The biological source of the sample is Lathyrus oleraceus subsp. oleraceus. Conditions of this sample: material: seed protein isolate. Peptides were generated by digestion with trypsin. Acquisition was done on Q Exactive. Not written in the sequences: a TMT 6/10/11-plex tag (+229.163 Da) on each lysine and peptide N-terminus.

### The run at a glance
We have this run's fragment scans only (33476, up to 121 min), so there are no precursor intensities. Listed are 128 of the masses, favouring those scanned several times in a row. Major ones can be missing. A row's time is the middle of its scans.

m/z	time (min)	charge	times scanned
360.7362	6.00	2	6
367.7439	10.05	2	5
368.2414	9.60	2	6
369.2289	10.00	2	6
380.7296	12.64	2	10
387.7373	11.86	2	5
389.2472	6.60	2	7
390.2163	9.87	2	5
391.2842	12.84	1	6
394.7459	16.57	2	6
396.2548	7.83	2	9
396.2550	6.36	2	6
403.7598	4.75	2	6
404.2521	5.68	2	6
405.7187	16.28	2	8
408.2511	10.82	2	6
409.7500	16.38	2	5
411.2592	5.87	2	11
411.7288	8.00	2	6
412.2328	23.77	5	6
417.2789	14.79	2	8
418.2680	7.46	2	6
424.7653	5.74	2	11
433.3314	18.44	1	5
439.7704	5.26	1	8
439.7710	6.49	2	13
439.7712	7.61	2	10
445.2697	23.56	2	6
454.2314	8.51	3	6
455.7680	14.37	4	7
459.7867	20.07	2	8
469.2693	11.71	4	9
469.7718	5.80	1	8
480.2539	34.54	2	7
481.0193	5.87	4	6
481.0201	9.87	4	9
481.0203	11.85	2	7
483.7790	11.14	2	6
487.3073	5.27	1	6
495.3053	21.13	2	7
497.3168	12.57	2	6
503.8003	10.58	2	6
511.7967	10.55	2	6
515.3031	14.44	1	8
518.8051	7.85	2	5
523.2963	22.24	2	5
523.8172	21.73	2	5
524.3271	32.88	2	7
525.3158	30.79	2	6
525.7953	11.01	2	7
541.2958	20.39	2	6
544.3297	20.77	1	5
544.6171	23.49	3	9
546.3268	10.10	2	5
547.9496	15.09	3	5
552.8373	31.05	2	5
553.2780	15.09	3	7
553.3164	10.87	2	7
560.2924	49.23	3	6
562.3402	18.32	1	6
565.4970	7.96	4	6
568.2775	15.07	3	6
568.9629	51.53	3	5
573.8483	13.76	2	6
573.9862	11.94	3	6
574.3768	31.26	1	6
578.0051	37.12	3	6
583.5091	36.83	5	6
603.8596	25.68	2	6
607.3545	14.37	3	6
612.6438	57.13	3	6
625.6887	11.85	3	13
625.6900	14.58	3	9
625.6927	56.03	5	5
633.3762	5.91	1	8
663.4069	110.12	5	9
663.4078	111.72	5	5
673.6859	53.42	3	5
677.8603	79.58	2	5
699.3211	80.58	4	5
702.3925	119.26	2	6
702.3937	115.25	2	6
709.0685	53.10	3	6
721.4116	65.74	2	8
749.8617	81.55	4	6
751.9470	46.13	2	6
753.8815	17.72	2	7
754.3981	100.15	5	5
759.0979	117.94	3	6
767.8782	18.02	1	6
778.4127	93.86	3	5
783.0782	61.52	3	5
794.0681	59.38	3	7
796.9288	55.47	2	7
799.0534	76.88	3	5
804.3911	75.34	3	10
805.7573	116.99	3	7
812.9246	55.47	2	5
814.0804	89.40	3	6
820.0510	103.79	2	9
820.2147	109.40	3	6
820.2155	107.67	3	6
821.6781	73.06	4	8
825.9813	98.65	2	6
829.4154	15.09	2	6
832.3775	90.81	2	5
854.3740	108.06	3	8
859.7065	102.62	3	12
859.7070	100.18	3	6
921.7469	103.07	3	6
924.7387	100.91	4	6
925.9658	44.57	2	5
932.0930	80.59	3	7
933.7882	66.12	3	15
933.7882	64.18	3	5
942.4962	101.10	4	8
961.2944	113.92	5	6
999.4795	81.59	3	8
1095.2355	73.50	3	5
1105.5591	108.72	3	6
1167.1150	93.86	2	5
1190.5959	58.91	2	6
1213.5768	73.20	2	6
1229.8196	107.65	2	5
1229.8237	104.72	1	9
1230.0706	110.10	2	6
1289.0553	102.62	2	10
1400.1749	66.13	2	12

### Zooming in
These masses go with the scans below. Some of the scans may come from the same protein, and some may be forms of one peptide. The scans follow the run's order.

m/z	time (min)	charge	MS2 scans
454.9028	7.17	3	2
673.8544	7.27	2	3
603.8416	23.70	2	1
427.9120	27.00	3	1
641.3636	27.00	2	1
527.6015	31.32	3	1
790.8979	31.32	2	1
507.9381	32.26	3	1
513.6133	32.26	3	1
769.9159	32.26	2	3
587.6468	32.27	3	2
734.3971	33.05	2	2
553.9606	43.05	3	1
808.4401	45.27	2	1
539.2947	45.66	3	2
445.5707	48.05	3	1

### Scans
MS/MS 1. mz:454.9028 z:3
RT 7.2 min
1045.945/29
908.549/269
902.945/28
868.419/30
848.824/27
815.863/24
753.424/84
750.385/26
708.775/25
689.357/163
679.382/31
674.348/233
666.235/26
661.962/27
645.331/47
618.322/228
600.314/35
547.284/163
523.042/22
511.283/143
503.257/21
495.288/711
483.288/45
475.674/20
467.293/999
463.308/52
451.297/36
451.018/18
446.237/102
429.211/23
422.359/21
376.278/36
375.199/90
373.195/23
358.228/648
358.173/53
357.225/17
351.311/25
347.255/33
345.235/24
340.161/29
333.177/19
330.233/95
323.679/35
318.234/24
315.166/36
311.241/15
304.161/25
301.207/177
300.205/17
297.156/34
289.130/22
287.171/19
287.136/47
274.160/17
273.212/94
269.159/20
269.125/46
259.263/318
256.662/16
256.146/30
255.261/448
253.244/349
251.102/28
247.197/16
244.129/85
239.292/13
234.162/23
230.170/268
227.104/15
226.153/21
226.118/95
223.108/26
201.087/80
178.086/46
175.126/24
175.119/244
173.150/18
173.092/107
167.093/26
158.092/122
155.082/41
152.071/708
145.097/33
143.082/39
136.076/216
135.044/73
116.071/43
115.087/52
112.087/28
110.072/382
Top hit: AGH(ox)YAATAAER (70%) / anything else (30%)
Protein: Late embryogenesis abundant protein ECP63-like domain-containing protein (KIW84_031478, A0A9D4XRX4), if the peptide is right
Annotated peaks:
y1 +R: 175.12
y2 +E: 304.16
y3 +A: 375.20
y4 +A: 446.24
y5 +T: 547.28
y6 +A: 618.32
y7 +A: 689.36
b1 +A: 301.21
b2 +G: 358.23
b3 +H(ox): 511.28
b3 2+: 256.15
b4 +Y: 674.35
b5 2+ +A: 373.20
y1-NH3: 158.09
y2-NH3: 287.14
y3-NH3: 358.17
y4-NH3: 429.21
y6-H2O: 600.31
a1: 273.21
a2: 330.23
a3: 483.29
AAT-H2O internal: 226.12
AAT internal: 244.13
AATA internal: 315.17
immonium H: 110.07
immonium R-NH3: 112.09
immonium Y: 136.08
cleaved tag: 230.17

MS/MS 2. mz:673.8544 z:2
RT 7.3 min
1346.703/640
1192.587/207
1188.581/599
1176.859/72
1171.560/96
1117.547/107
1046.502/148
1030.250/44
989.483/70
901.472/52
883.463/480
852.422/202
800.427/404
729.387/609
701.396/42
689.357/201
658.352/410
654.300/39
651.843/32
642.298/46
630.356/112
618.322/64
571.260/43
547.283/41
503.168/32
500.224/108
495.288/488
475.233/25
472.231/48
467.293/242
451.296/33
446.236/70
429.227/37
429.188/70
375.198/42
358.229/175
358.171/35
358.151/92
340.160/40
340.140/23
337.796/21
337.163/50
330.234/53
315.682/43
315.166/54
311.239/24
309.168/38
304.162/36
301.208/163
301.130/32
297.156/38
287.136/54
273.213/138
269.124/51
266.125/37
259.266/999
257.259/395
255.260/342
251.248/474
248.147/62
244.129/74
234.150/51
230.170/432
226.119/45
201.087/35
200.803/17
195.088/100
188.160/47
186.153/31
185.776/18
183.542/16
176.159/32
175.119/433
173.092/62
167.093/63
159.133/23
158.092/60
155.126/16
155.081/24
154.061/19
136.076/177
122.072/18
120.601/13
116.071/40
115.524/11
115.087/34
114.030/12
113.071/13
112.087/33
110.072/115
Top hit: AGHYAATAAER (99%)
Protein: Late embryogenesis abundant protein ECP63-like domain-containing protein (KIW84_031478, A0A9D4XRX4)
Annotated peaks:
y1 +R: 175.12
y2 +E: 304.16
y3 +A: 375.20
y4 +A: 446.24
y5 +T: 547.28
y6 +A: 618.32
y7 +A: 689.36
y8 +Y: 852.42
y9 +H: 989.48
y10 +G: 1046.50
b1 +A: 301.21
b2 +G: 358.23
b3 +H: 495.29
b4 +Y: 658.35
b5 +A: 729.39
b6 +A: 800.43
b7 +T: 901.47
y1-NH3: 158.09
y2-NH3: 287.14
y3-NH3: 358.17
b7-H2O: 883.46
a1: 273.21
a2: 330.23
a3: 467.29
a4: 630.36
a5: 701.40
parent: 1346.70
AT-H2O internal: 155.08
GH-CO internal: 167.09
AT internal: 173.09
GH internal: 195.09
AE internal: 201.09
AAT-H2O internal: 226.12
AAT internal: 244.13
HY internal: 301.13
AATA internal: 315.17
GHY internal: 358.15
GHYA internal: 429.19
immonium H: 110.07
immonium R-NH3: 112.09
immonium Y: 136.08
cleaved tag: 230.17

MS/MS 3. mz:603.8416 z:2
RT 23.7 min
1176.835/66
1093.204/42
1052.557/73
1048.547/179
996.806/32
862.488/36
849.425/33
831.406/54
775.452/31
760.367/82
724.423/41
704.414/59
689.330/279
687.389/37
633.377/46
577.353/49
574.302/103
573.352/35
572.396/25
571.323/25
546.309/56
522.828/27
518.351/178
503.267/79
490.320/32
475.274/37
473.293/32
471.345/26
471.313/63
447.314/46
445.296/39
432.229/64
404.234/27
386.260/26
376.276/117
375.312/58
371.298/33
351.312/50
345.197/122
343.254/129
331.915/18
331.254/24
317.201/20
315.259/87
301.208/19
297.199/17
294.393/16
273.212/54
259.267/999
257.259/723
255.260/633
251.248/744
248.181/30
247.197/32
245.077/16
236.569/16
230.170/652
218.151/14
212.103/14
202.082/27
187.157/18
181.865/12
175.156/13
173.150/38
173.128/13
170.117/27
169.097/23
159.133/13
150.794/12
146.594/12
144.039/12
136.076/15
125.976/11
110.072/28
Top hit: DSAADAAK (99%)
Protein: Late embryogenesis abundant protein ECP63-like domain-containing protein (KIW84_031478, A0A9D4XRX4)
Annotated peaks:
y1 +K: 376.28
y2 +A: 447.31
y3 +A: 518.35
y4 +D: 633.38
y5 +A: 704.41
y6 +A: 775.45
y7 +S: 862.49
b1 +D: 345.20
b2 +S: 432.23
b3 +A: 503.27
b4 +A: 574.30
b5 +D: 689.33
b6 +A: 760.37
b7 +A: 831.41
y5-NH3: 687.39
a1: 317.20
a2: 404.23
a3: 475.27
a4: 546.31
cleaved tag: 230.17

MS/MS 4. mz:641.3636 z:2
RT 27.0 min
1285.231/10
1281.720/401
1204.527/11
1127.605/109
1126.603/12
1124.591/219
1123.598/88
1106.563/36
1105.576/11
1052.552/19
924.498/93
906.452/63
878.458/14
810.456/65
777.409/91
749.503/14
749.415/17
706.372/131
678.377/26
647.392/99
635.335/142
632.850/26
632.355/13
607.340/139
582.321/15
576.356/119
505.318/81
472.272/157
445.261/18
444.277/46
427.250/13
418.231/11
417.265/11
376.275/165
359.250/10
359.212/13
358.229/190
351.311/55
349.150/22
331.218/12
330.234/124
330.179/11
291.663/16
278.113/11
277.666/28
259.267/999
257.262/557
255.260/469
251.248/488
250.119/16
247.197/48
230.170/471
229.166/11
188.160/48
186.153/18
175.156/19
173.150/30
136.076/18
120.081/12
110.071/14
Top hit: QNYAAEK (99%)
Protein: Late embryogenesis abundant protein ECP63-like domain-containing protein (KIW84_031478, A0A9D4XRX4)
Annotated peaks:
y1 +K: 376.28
y2 +E: 505.32
y3 +A: 576.36
y4 +A: 647.39
y5 +Y: 810.46
y6 +N: 924.50
b1 +Q: 358.23
b2 +N: 472.27
b3 +Y: 635.34
b4 +A: 706.37
b5 +A: 777.41
b6 +E: 906.45
y1-NH3: 359.25
a1: 330.23
a2: 444.28
a3: 607.34
a4: 678.38
a5: 749.42
a6: 878.46
parent-H2O 2+: 632.36
parent-NH3 2+: 632.85
parent: 1281.72
NYA internal: 349.15
immonium Y: 136.08
cleaved tag: 230.17

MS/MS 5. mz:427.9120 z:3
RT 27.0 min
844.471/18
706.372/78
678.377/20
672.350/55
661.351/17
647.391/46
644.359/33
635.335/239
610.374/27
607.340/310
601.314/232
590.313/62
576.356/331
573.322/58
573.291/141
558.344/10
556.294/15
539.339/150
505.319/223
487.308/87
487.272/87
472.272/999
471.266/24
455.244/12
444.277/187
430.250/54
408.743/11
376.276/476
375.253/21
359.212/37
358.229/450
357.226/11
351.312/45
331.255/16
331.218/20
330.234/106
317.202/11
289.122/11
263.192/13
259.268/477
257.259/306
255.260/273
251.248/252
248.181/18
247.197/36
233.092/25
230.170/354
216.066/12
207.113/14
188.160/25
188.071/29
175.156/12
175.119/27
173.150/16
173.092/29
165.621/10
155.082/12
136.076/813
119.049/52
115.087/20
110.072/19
Same neutral mass as scan 4, at another charge and at about the same time. Shared peaks include that scan's b1, b2, b3, b4, y1, y2, y3 and y4.
Top hit: QNYAAEK (99%)
Protein: Late embryogenesis abundant protein ECP63-like domain-containing protein (KIW84_031478, A0A9D4XRX4)
Annotated peaks:
y1 +K: 376.28
y2 +E: 505.32
y3 +A: 576.36
y4 +A: 647.39
b1 +Q: 358.23
b2 +N: 472.27
b3 +Y: 635.34
b4 +A: 706.37
y2-H2O: 487.31
y3-H2O: 558.34
b2-NH3: 455.24
a1: 330.23
a2: 444.28
a3: 607.34
a4: 678.38
immonium Y: 136.08
cleaved tag: 230.17

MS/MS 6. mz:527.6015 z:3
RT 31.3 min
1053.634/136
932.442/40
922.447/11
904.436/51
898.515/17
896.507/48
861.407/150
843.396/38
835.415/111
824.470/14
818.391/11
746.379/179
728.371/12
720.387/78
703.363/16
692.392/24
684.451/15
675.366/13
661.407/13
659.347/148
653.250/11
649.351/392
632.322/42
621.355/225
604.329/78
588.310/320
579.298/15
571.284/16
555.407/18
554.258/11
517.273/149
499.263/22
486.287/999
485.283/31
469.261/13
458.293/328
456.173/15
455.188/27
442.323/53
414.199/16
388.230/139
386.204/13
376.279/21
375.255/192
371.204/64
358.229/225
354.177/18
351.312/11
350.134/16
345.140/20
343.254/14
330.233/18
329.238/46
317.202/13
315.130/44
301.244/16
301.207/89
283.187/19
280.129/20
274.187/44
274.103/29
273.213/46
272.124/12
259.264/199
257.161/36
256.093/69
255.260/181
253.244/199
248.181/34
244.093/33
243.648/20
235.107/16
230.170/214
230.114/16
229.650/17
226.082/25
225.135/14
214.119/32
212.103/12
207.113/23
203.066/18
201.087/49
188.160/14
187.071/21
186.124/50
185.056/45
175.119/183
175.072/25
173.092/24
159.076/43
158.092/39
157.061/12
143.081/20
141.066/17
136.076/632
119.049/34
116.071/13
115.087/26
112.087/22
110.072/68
Top hit: AGQYADSAAENVR (99%)
Protein: Late embryogenesis abundant protein ECP63-like domain-containing protein (KIW84_031478, A0A9D4XRX4)
Annotated peaks:
y1 +R: 175.12
y2 +V: 274.19
y3 +N: 388.23
y4 +E: 517.27
y5 +A: 588.31
y6 +A: 659.35
y7 +S: 746.38
y8 +D: 861.41
y9 +A: 932.44
b1 +A: 301.21
b2 +G: 358.23
b3 +Q: 486.29
b4 +Y: 649.35
b5 +A: 720.39
b6 +D: 835.42
b7 +S: 922.45
y1-NH3: 158.09
y2-NH3: 257.16
y3-NH3: 371.20
y4-H2O: 499.26
y5-NH3: 571.28
y7-H2O: 728.37
y8-H2O: 843.40
b3-NH3: 469.26
b4-NH3: 632.32
b5-NH3: 703.36
b6-NH3: 818.39
b7-H2O: 904.44
a1: 273.21
a2: 330.23
a3: 458.29
a4: 621.36
a5: 692.39
AA-CO internal: 115.09
SA-H2O internal: 141.07
AA internal: 143.08
SA internal: 159.08
AE-CO internal: 173.09
DS-CO internal: 175.07
DS-H2O internal: 185.06
NV-CO internal: 186.12
AD internal: 187.07
AE internal: 201.09
DS internal: 203.07
YA-CO internal: 207.11
SAA-H2O internal: 212.10
NV internal: 214.12
EN-H2O internal: 226.08
SAA internal: 230.11
YA internal: 235.11
EN internal: 244.09
ADS-H2O internal: 256.09
AAE internal: 272.12
ADS internal: 274.10
AEN internal: 315.13
ADSA internal: 345.14
YAD internal: 350.13
AENV internal: 414.20
immonium R-NH3: 112.09
immonium Y: 136.08
cleaved tag: 230.17

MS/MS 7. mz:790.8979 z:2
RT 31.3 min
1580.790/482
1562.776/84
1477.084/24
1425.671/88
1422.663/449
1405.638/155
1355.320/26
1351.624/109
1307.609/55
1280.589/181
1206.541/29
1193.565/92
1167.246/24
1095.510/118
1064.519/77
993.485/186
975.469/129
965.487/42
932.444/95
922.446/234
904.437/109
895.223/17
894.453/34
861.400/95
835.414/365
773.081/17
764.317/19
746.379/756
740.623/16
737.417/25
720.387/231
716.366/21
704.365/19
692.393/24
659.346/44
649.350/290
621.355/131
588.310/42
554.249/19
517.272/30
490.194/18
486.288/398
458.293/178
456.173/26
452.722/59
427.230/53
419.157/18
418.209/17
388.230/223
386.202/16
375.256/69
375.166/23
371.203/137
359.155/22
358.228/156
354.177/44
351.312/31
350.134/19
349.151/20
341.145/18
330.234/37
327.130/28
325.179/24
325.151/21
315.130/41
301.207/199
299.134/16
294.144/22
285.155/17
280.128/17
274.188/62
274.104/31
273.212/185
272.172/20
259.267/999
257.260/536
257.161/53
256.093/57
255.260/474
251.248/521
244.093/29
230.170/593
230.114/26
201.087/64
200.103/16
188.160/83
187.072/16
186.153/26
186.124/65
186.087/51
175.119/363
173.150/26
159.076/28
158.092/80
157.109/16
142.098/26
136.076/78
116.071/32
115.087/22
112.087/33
The same neutral mass as scan 6, at another charge and at about the same time. Shared peaks include that scan's y2, y3, y4, y5, y6, y7, y8 and y9.
Top hit: AGQYADSAAENVR (99%)
Protein: Late embryogenesis abundant protein ECP63-like domain-containing protein (KIW84_031478, A0A9D4XRX4)
Annotated peaks:
y1 +R: 175.12
y2 +V: 274.19
y3 +N: 388.23
y4 +E: 517.27
y5 +A: 588.31
y6 +A: 659.35
y7 +S: 746.38
y8 +D: 861.40
y9 +A: 932.44
y10 +Y: 1095.51
y12 +GQ: 1280.59
b1 +A: 301.21
b2 +G: 358.23
b3 +Q: 486.29
b4 +Y: 649.35
b5 +A: 720.39
b6 +D: 835.41
b7 +S: 922.45
b8 +A: 993.49
b9 +A: 1064.52
b10 +E: 1193.57
b11 +N: 1307.61
y1-H2O: 157.11
y1-NH3: 158.09
y2-NH3: 257.16
y3-NH3: 371.20
y11-NH3: 1206.54
b7-H2O: 904.44
b8-H2O: 975.47
a1: 273.21
a2: 330.23
a3: 458.29
a4: 621.36
a5: 692.39
a7: 894.45
a8: 965.49
parent: 1580.79
SA internal: 159.08
GQ internal: 186.09
AD internal: 187.07
AE internal: 201.09
SAA internal: 230.11
EN internal: 244.09
ADS-H2O internal: 256.09
ADS internal: 274.10
AEN internal: 315.13
GQY internal: 349.15
YAD internal: 350.13
SAAE internal: 359.16
immonium R-NH3: 112.09
immonium Y: 136.08
cleaved tag: 230.17

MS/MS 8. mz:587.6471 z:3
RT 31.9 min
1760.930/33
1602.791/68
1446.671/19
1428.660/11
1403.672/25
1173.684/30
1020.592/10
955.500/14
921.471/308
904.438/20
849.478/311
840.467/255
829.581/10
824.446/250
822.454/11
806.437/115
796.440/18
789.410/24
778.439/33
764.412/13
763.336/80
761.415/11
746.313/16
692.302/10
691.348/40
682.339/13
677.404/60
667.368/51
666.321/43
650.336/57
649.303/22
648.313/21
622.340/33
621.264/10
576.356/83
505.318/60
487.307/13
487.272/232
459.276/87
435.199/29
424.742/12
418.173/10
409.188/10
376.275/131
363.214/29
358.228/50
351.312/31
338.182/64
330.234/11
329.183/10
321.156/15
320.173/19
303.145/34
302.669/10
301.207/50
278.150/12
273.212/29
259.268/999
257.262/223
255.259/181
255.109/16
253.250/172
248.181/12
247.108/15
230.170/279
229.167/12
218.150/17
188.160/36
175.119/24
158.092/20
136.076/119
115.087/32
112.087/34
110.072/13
Top hit: AGEYRDYTAEK (99%)
Protein: Late embryogenesis abundant protein ECP63-like domain-containing protein (KIW84_031478, A0A9D4XRX4)
Annotated peaks:
y1 +K: 376.28
y2 +E: 505.32
y3 +A: 576.36
y4 +T: 677.40
y5 +Y: 840.47
y6 +D: 955.50
b1 +A: 301.21
b2 +G: 358.23
b3 +E: 487.27
b4 +Y: 650.34
b5 +R: 806.44
b6 +D: 921.47
y2-H2O: 487.31
y5-H2O: 822.45
b5-NH3: 789.41
b6-NH3: 904.44
a1: 273.21
a2: 330.23
a3: 459.28
a4: 622.34
a5: 778.44
parent: 1760.93
YRD internal: 435.20
immonium R-NH3: 112.09
immonium Y: 136.08
cleaved tag: 230.17

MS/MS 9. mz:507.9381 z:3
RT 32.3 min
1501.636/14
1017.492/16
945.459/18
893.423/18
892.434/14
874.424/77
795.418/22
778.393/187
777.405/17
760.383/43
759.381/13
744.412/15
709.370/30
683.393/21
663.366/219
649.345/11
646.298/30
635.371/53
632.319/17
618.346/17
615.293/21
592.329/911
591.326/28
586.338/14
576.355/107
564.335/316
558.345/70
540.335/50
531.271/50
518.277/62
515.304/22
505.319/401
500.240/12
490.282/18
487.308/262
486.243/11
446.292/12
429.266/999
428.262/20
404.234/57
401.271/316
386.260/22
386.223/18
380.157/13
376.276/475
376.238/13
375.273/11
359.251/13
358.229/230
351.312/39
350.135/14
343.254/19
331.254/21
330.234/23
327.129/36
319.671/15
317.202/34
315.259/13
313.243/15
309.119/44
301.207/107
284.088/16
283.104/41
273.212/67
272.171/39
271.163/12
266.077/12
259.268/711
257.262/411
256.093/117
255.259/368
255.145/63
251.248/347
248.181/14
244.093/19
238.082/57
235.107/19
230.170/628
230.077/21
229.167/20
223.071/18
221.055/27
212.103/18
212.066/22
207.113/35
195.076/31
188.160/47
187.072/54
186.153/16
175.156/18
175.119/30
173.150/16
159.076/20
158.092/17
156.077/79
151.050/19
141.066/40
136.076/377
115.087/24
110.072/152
Top hit: AGAYADN(-nh3)AAEK (35%) / anything else (65%)
Protein: Late embryogenesis abundant protein ECP63-like domain-containing protein (KIW84_031478, A0A9D4XRX4), if the peptide is right
Annotated peaks:
y1 +K: 376.28
y2 +E: 505.32
y3 +A: 576.36
y5 +N(-nh3)A: 744.41
b1 +A: 301.21
b2 +G: 358.23
b3 +A: 429.27
b4 +Y: 592.33
b5 +A: 663.37
b6 +D: 778.39
b9 +N(-nh3)AA: 1017.49
y1-NH3: 359.25
y2-H2O: 487.31
y3-H2O: 558.35
b6-H2O: 760.38
a1: 273.21
a2: 330.23
a3: 401.27
a4: 564.34
a5: 635.37
AD-CO internal: 159.08
AD internal: 187.07
AY-CO internal: 207.11
AY internal: 235.11
ADN(-nh3) internal: 284.09
YAD internal: 350.14
immonium Y: 136.08
cleaved tag: 230.17

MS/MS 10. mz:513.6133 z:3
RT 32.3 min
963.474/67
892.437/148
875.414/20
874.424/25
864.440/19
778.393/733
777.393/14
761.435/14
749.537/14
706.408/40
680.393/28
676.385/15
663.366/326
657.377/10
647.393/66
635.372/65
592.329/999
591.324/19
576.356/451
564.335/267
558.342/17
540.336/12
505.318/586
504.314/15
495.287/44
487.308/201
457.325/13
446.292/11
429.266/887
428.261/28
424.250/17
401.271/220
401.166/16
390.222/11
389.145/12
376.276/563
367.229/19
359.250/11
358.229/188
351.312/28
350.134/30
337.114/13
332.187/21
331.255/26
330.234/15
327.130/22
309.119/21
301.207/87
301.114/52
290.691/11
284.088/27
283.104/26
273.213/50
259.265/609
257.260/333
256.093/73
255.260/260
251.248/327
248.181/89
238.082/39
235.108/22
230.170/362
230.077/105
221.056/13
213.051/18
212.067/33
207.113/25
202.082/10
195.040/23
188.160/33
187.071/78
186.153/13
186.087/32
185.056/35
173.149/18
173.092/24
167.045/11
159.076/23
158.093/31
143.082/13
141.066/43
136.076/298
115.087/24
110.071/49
Top hit: AGAYADNAAEK (99%)
Protein: Late embryogenesis abundant protein ECP63-like domain-containing protein (KIW84_031478, A0A9D4XRX4)
Annotated peaks:
y1 +K: 376.28
y2 +E: 505.32
y3 +A: 576.36
y4 +A: 647.39
y5 +N: 761.44
b1 +A: 301.21
b2 +G: 358.23
b3 +A: 429.27
b4 +Y: 592.33
b5 +A: 663.37
b6 +D: 778.39
b7 +N: 892.44
b8 +A: 963.47
y1-NH3: 359.25
y2-H2O: 487.31
y3-H2O: 558.34
b7-H2O: 874.42
b7-NH3: 875.41
a1: 273.21
a2: 330.23
a3: 401.27
a4: 564.34
a5: 635.37
a7: 864.44
AA-CO internal: 115.09
AA internal: 143.08
NA-CO internal: 158.09
AD-CO internal: 159.08
NA internal: 186.09
AD internal: 187.07
DN-CO internal: 202.08
AY-CO internal: 207.11
DN internal: 230.08
AY internal: 235.11
ADN internal: 301.11
YAD internal: 350.13
immonium Y: 136.08
cleaved tag: 230.17

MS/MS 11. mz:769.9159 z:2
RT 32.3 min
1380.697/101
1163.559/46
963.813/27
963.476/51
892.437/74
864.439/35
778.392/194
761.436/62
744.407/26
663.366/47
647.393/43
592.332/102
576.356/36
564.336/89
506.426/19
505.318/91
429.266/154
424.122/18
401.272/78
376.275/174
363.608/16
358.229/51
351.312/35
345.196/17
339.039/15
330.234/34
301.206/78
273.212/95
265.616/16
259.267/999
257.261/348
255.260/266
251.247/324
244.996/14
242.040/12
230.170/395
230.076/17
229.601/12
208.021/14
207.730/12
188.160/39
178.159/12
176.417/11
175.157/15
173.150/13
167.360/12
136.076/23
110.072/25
The same neutral mass as scan 10, in a different charge state and at about the same time. The peaks in common include scan 10's b6, b7, b8, y1, y2, y3, y4 and y5.
Top hit: AGAYADNAAEK (99%)
Protein: Late embryogenesis abundant protein ECP63-like domain-containing protein (KIW84_031478, A0A9D4XRX4)
Annotated peaks:
y1 +K: 376.28
y2 +E: 505.32
y3 +A: 576.36
y4 +A: 647.39
y5 +N: 761.44
b1 +A: 301.21
b2 +G: 358.23
b3 +A: 429.27
b4 +Y: 592.33
b5 +A: 663.37
b6 +D: 778.39
b7 +N: 892.44
b8 +A: 963.48
b10 +AE: 1163.56
y5-NH3: 744.41
a1: 273.21
a2: 330.23
a3: 401.27
a4: 564.34
a7: 864.44
immonium Y: 136.08
cleaved tag: 230.17

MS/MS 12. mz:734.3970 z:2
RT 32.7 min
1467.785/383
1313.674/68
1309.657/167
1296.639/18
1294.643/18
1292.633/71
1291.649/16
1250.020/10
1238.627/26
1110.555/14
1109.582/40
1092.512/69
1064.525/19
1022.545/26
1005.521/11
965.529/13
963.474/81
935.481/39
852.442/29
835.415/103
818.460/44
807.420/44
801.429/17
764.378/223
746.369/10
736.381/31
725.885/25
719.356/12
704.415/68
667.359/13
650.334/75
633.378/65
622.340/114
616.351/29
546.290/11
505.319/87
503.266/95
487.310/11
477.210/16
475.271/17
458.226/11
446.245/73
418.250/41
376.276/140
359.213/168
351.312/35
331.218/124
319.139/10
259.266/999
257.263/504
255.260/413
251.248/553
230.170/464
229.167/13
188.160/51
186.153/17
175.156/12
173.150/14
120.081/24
Top hit: ESGFNAQEK (99%)
Protein: Late embryogenesis abundant protein ECP63-like domain-containing protein (KIW84_031478, A0A9D4XRX4)
Annotated peaks:
y1 +K: 376.28
y2 +E: 505.32
y3 +Q: 633.38
y4 +A: 704.42
y5 +N: 818.46
y6 +F: 965.53
y7 +G: 1022.55
y8 +S: 1109.58
b1 +E: 359.21
b2 +S: 446.25
b3 +G: 503.27
b4 +F: 650.33
b5 +N: 764.38
b6 +A: 835.42
b7 +Q: 963.47
b8 +E: 1092.51
y2-H2O: 487.31
y3-NH3: 616.35
y5-NH3: 801.43
y7-NH3: 1005.52
y8-H2O 2+: 546.29
b5-H2O: 746.37
a1: 331.22
a2: 418.25
a3: 475.27
a4: 622.34
a5: 736.38
a6: 807.42
a7: 935.48
a8: 1064.53
parent-NH3 2+: 725.89
parent: 1467.79
GFN internal: 319.14
immonium F: 120.08
cleaved tag: 230.17

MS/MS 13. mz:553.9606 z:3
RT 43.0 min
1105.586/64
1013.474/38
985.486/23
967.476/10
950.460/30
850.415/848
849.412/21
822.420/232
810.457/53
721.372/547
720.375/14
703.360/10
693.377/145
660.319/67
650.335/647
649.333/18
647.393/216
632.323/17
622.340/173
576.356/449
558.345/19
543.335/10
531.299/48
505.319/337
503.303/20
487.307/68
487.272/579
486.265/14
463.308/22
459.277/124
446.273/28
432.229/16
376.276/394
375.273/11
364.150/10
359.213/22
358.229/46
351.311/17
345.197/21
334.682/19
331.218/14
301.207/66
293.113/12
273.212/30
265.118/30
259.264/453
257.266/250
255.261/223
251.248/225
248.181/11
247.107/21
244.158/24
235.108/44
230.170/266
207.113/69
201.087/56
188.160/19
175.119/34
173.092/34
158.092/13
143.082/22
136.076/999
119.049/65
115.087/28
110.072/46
Top hit: AGEYAEYAAEK (99%)
Protein: Late embryogenesis abundant protein ECP63-like domain-containing protein (KIW84_031478, A0A9D4XRX4)
Annotated peaks:
y1 +K: 376.28
y2 +E: 505.32
y3 +A: 576.36
y4 +A: 647.39
y5 +Y: 810.46
b1 +A: 301.21
b2 +G: 358.23
b3 +E: 487.27
b4 +Y: 650.34
b5 +A: 721.37
b6 +E: 850.42
b7 +Y: 1013.47
y2-H2O: 487.31
y2-H2O 2+: 244.16
y3-H2O: 558.35
b4-H2O: 632.32
b5-H2O: 703.36
a1: 273.21
a3: 459.28
a4: 622.34
a5: 693.38
a6: 822.42
a7: 985.49
AA-CO internal: 115.09
AA internal: 143.08
AE-CO internal: 173.09
AE internal: 201.09
YA-CO internal: 207.11
YA internal: 235.11
EY-CO internal: 265.12
EY internal: 293.11
EYA internal: 364.15
immonium Y: 136.08
cleaved tag: 230.17

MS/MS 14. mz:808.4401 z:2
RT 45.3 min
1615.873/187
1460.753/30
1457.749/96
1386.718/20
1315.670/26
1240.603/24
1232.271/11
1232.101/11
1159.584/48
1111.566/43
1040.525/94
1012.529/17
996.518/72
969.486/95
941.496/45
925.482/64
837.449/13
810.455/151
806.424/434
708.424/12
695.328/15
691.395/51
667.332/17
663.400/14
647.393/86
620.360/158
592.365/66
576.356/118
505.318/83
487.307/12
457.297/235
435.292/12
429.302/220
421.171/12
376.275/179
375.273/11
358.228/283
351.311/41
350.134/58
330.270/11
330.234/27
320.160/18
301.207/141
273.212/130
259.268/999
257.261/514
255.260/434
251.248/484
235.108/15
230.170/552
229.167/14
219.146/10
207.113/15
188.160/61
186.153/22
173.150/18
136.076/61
Top hit: AGVYADYAAEK (99%)
Protein: Late embryogenesis abundant protein ECP63-like domain-containing protein (KIW84_031478, A0A9D4XRX4)
Annotated peaks:
y1 +K: 376.28
y2 +E: 505.32
y3 +A: 576.36
y4 +A: 647.39
y5 +Y: 810.46
y6 +D: 925.48
y7 +A: 996.52
y8 +Y: 1159.58
y10 +GV: 1315.67
b1 +A: 301.21
b2 +G: 358.23
b3 +V: 457.30
b4 +Y: 620.36
b5 +A: 691.40
b6 +D: 806.42
b7 +Y: 969.49
b8 +A: 1040.53
b9 +A: 1111.57
b10 +E: 1240.60
y2-H2O: 487.31
a1: 273.21
a2: 330.23
a3: 429.30
a4: 592.37
a5: 663.40
a7: 941.50
a8: 1012.53
parent: 1615.87
YA-CO internal: 207.11
YA internal: 235.11
GVY internal: 320.16
YAD internal: 350.13
ADYA internal: 421.17
immonium Y: 136.08
cleaved tag: 230.17

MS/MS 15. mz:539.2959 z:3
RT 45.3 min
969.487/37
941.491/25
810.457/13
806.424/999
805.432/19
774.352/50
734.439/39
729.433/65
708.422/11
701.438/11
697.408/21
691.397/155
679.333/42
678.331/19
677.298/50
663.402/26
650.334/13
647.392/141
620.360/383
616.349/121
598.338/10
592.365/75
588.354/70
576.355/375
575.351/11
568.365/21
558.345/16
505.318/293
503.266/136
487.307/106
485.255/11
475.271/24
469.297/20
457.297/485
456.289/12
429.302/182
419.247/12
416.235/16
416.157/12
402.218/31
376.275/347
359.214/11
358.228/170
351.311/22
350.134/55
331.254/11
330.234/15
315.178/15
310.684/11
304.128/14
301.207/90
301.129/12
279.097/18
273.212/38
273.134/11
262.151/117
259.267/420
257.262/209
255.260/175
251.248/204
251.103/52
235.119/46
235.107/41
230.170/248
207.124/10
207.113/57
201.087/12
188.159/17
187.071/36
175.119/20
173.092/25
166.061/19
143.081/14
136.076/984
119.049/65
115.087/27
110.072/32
Same neutral mass as scan 14, in a different charge state and at about the same time. Shared peaks include scan 14's b5, b6, b7, y1, y2, y3, y4 and y5.
Top hit: AGVYADYAAEK (99%)
Protein: Late embryogenesis abundant protein ECP63-like domain-containing protein (KIW84_031478, A0A9D4XRX4)
Annotated peaks:
y1 +K: 376.28
y2 +E: 505.32
y3 +A: 576.36
y4 +A: 647.39
y5 +Y: 810.46
b1 +A: 301.21
b2 +G: 358.23
b3 +V: 457.30
b4 +Y: 620.36
b5 +A: 691.40
b6 +D: 806.42
b7 +Y: 969.49
y2-H2O: 487.31
y3-H2O: 558.35
a1: 273.21
a2: 330.23
a3: 429.30
a4: 592.37
a5: 663.40
a7: 941.49
AA-CO internal: 115.09
AA internal: 143.08
AE-CO internal: 173.09
AD internal: 187.07
AE internal: 201.09
YA-CO internal: 207.11
YA internal: 235.11
DY-CO internal: 251.10
DY internal: 279.10
YAD internal: 350.13
immonium Y: 136.08
cleaved tag: 230.17

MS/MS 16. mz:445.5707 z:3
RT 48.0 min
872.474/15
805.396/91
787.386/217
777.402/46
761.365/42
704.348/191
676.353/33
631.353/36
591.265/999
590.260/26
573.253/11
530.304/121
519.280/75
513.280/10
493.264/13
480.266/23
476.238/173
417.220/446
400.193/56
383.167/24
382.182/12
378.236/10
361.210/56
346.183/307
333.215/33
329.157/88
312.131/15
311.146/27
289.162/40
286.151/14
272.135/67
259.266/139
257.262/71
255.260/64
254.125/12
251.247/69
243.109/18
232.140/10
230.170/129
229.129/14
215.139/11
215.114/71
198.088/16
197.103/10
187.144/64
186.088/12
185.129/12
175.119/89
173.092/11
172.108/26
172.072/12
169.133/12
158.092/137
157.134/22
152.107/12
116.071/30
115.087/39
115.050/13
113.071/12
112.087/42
Top hit: MDDLTIAGGGR (99%)
Protein: Late embryogenesis abundant protein ECP63-like domain-containing protein (KIW84_031478, A0A9D4XRX4)
Annotated peaks:
y1 +R: 175.12
y2 +G: 232.14
y3 +G: 289.16
y4 +G: 346.18
y5 +A: 417.22
y6 +I: 530.30
y7 +T: 631.35
b1 +M: 361.21
b2 +D: 476.24
b3 +D: 591.27
b4 +L: 704.35
b5 +T: 805.40
y1-NH3: 158.09
y2-NH3: 215.11
y3-NH3: 272.14
y4-NH3: 329.16
y5-NH3: 400.19
y6-NH3: 513.28
b3-H2O: 573.25
b5-H2O: 787.39
a1: 333.22
a4: 676.35
a5: 777.40
GG internal: 115.05
IA-CO internal: 157.13
GGG internal: 172.07
IA internal: 185.13
AGG internal: 186.09
LT-CO internal: 187.14
LT internal: 215.14
AGGG internal: 243.11
immonium R-NH3: 112.09
cleaved tag: 230.17

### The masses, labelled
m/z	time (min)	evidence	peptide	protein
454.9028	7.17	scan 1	AGH(ox)YAATAAER (uncertain)	Late embryogenesis abundant protein ECP63-like domain-containing protein (A0A9D4XRX4), if the peptide is right
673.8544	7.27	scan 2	AGHYAATAAER	Late embryogenesis abundant protein ECP63-like domain-containing protein (A0A9D4XRX4)
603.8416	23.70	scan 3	DSAADAAK	Late embryogenesis abundant protein ECP63-like domain-containing protein (A0A9D4XRX4)
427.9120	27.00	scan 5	QNYAAEK	Late embryogenesis abundant protein ECP63-like domain-containing protein (A0A9D4XRX4)
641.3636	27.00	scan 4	QNYAAEK	Late embryogenesis abundant protein ECP63-like domain-containing protein (A0A9D4XRX4)
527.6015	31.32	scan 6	AGQYADSAAENVR	Late embryogenesis abundant protein ECP63-like domain-containing protein (A0A9D4XRX4)
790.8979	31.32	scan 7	AGQYADSAAENVR	Late embryogenesis abundant protein ECP63-like domain-containing protein (A0A9D4XRX4)
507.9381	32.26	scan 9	AGAYADN(-nh3)AAEK (only a guess)	Late embryogenesis abundant protein ECP63-like domain-containing protein (A0A9D4XRX4), if the peptide is right
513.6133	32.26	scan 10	AGAYADNAAEK	Late embryogenesis abundant protein ECP63-like domain-containing protein (A0A9D4XRX4)
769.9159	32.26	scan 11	AGAYADNAAEK	Late embryogenesis abundant protein ECP63-like domain-containing protein (A0A9D4XRX4)
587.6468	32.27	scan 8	AGEYRDYTAEK	Late embryogenesis abundant protein ECP63-like domain-containing protein (A0A9D4XRX4)
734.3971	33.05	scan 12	ESGFNAQEK	Late embryogenesis abundant protein ECP63-like domain-containing protein (A0A9D4XRX4)
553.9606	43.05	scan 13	AGEYAEYAAEK	Late embryogenesis abundant protein ECP63-like domain-containing protein (A0A9D4XRX4)
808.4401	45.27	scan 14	AGVYADYAAEK	Late embryogenesis abundant protein ECP63-like domain-containing protein (A0A9D4XRX4)
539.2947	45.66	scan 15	AGVYADYAAEK	Late embryogenesis abundant protein ECP63-like domain-containing protein (A0A9D4XRX4)
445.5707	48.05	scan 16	MDDLTIAGGGR	Late embryogenesis abundant protein ECP63-like domain-containing protein (A0A9D4XRX4)

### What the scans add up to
- Scans 2, 3, 4, 5, 6, 7, 8, 10, 11, 12, 13, 14, 15 and 16: 10 peptides of Late embryogenesis abundant protein ECP63-like domain-containing protein (KIW84_031478, A0A9D4XRX4). These scans cover residues 68-76, 125-135, 146-156, 167-179, 188-198, 230-240, 251-257, 297-307, 324-331 and 359-369 of its 426 residues. Scans 1 and 9 may belong here too.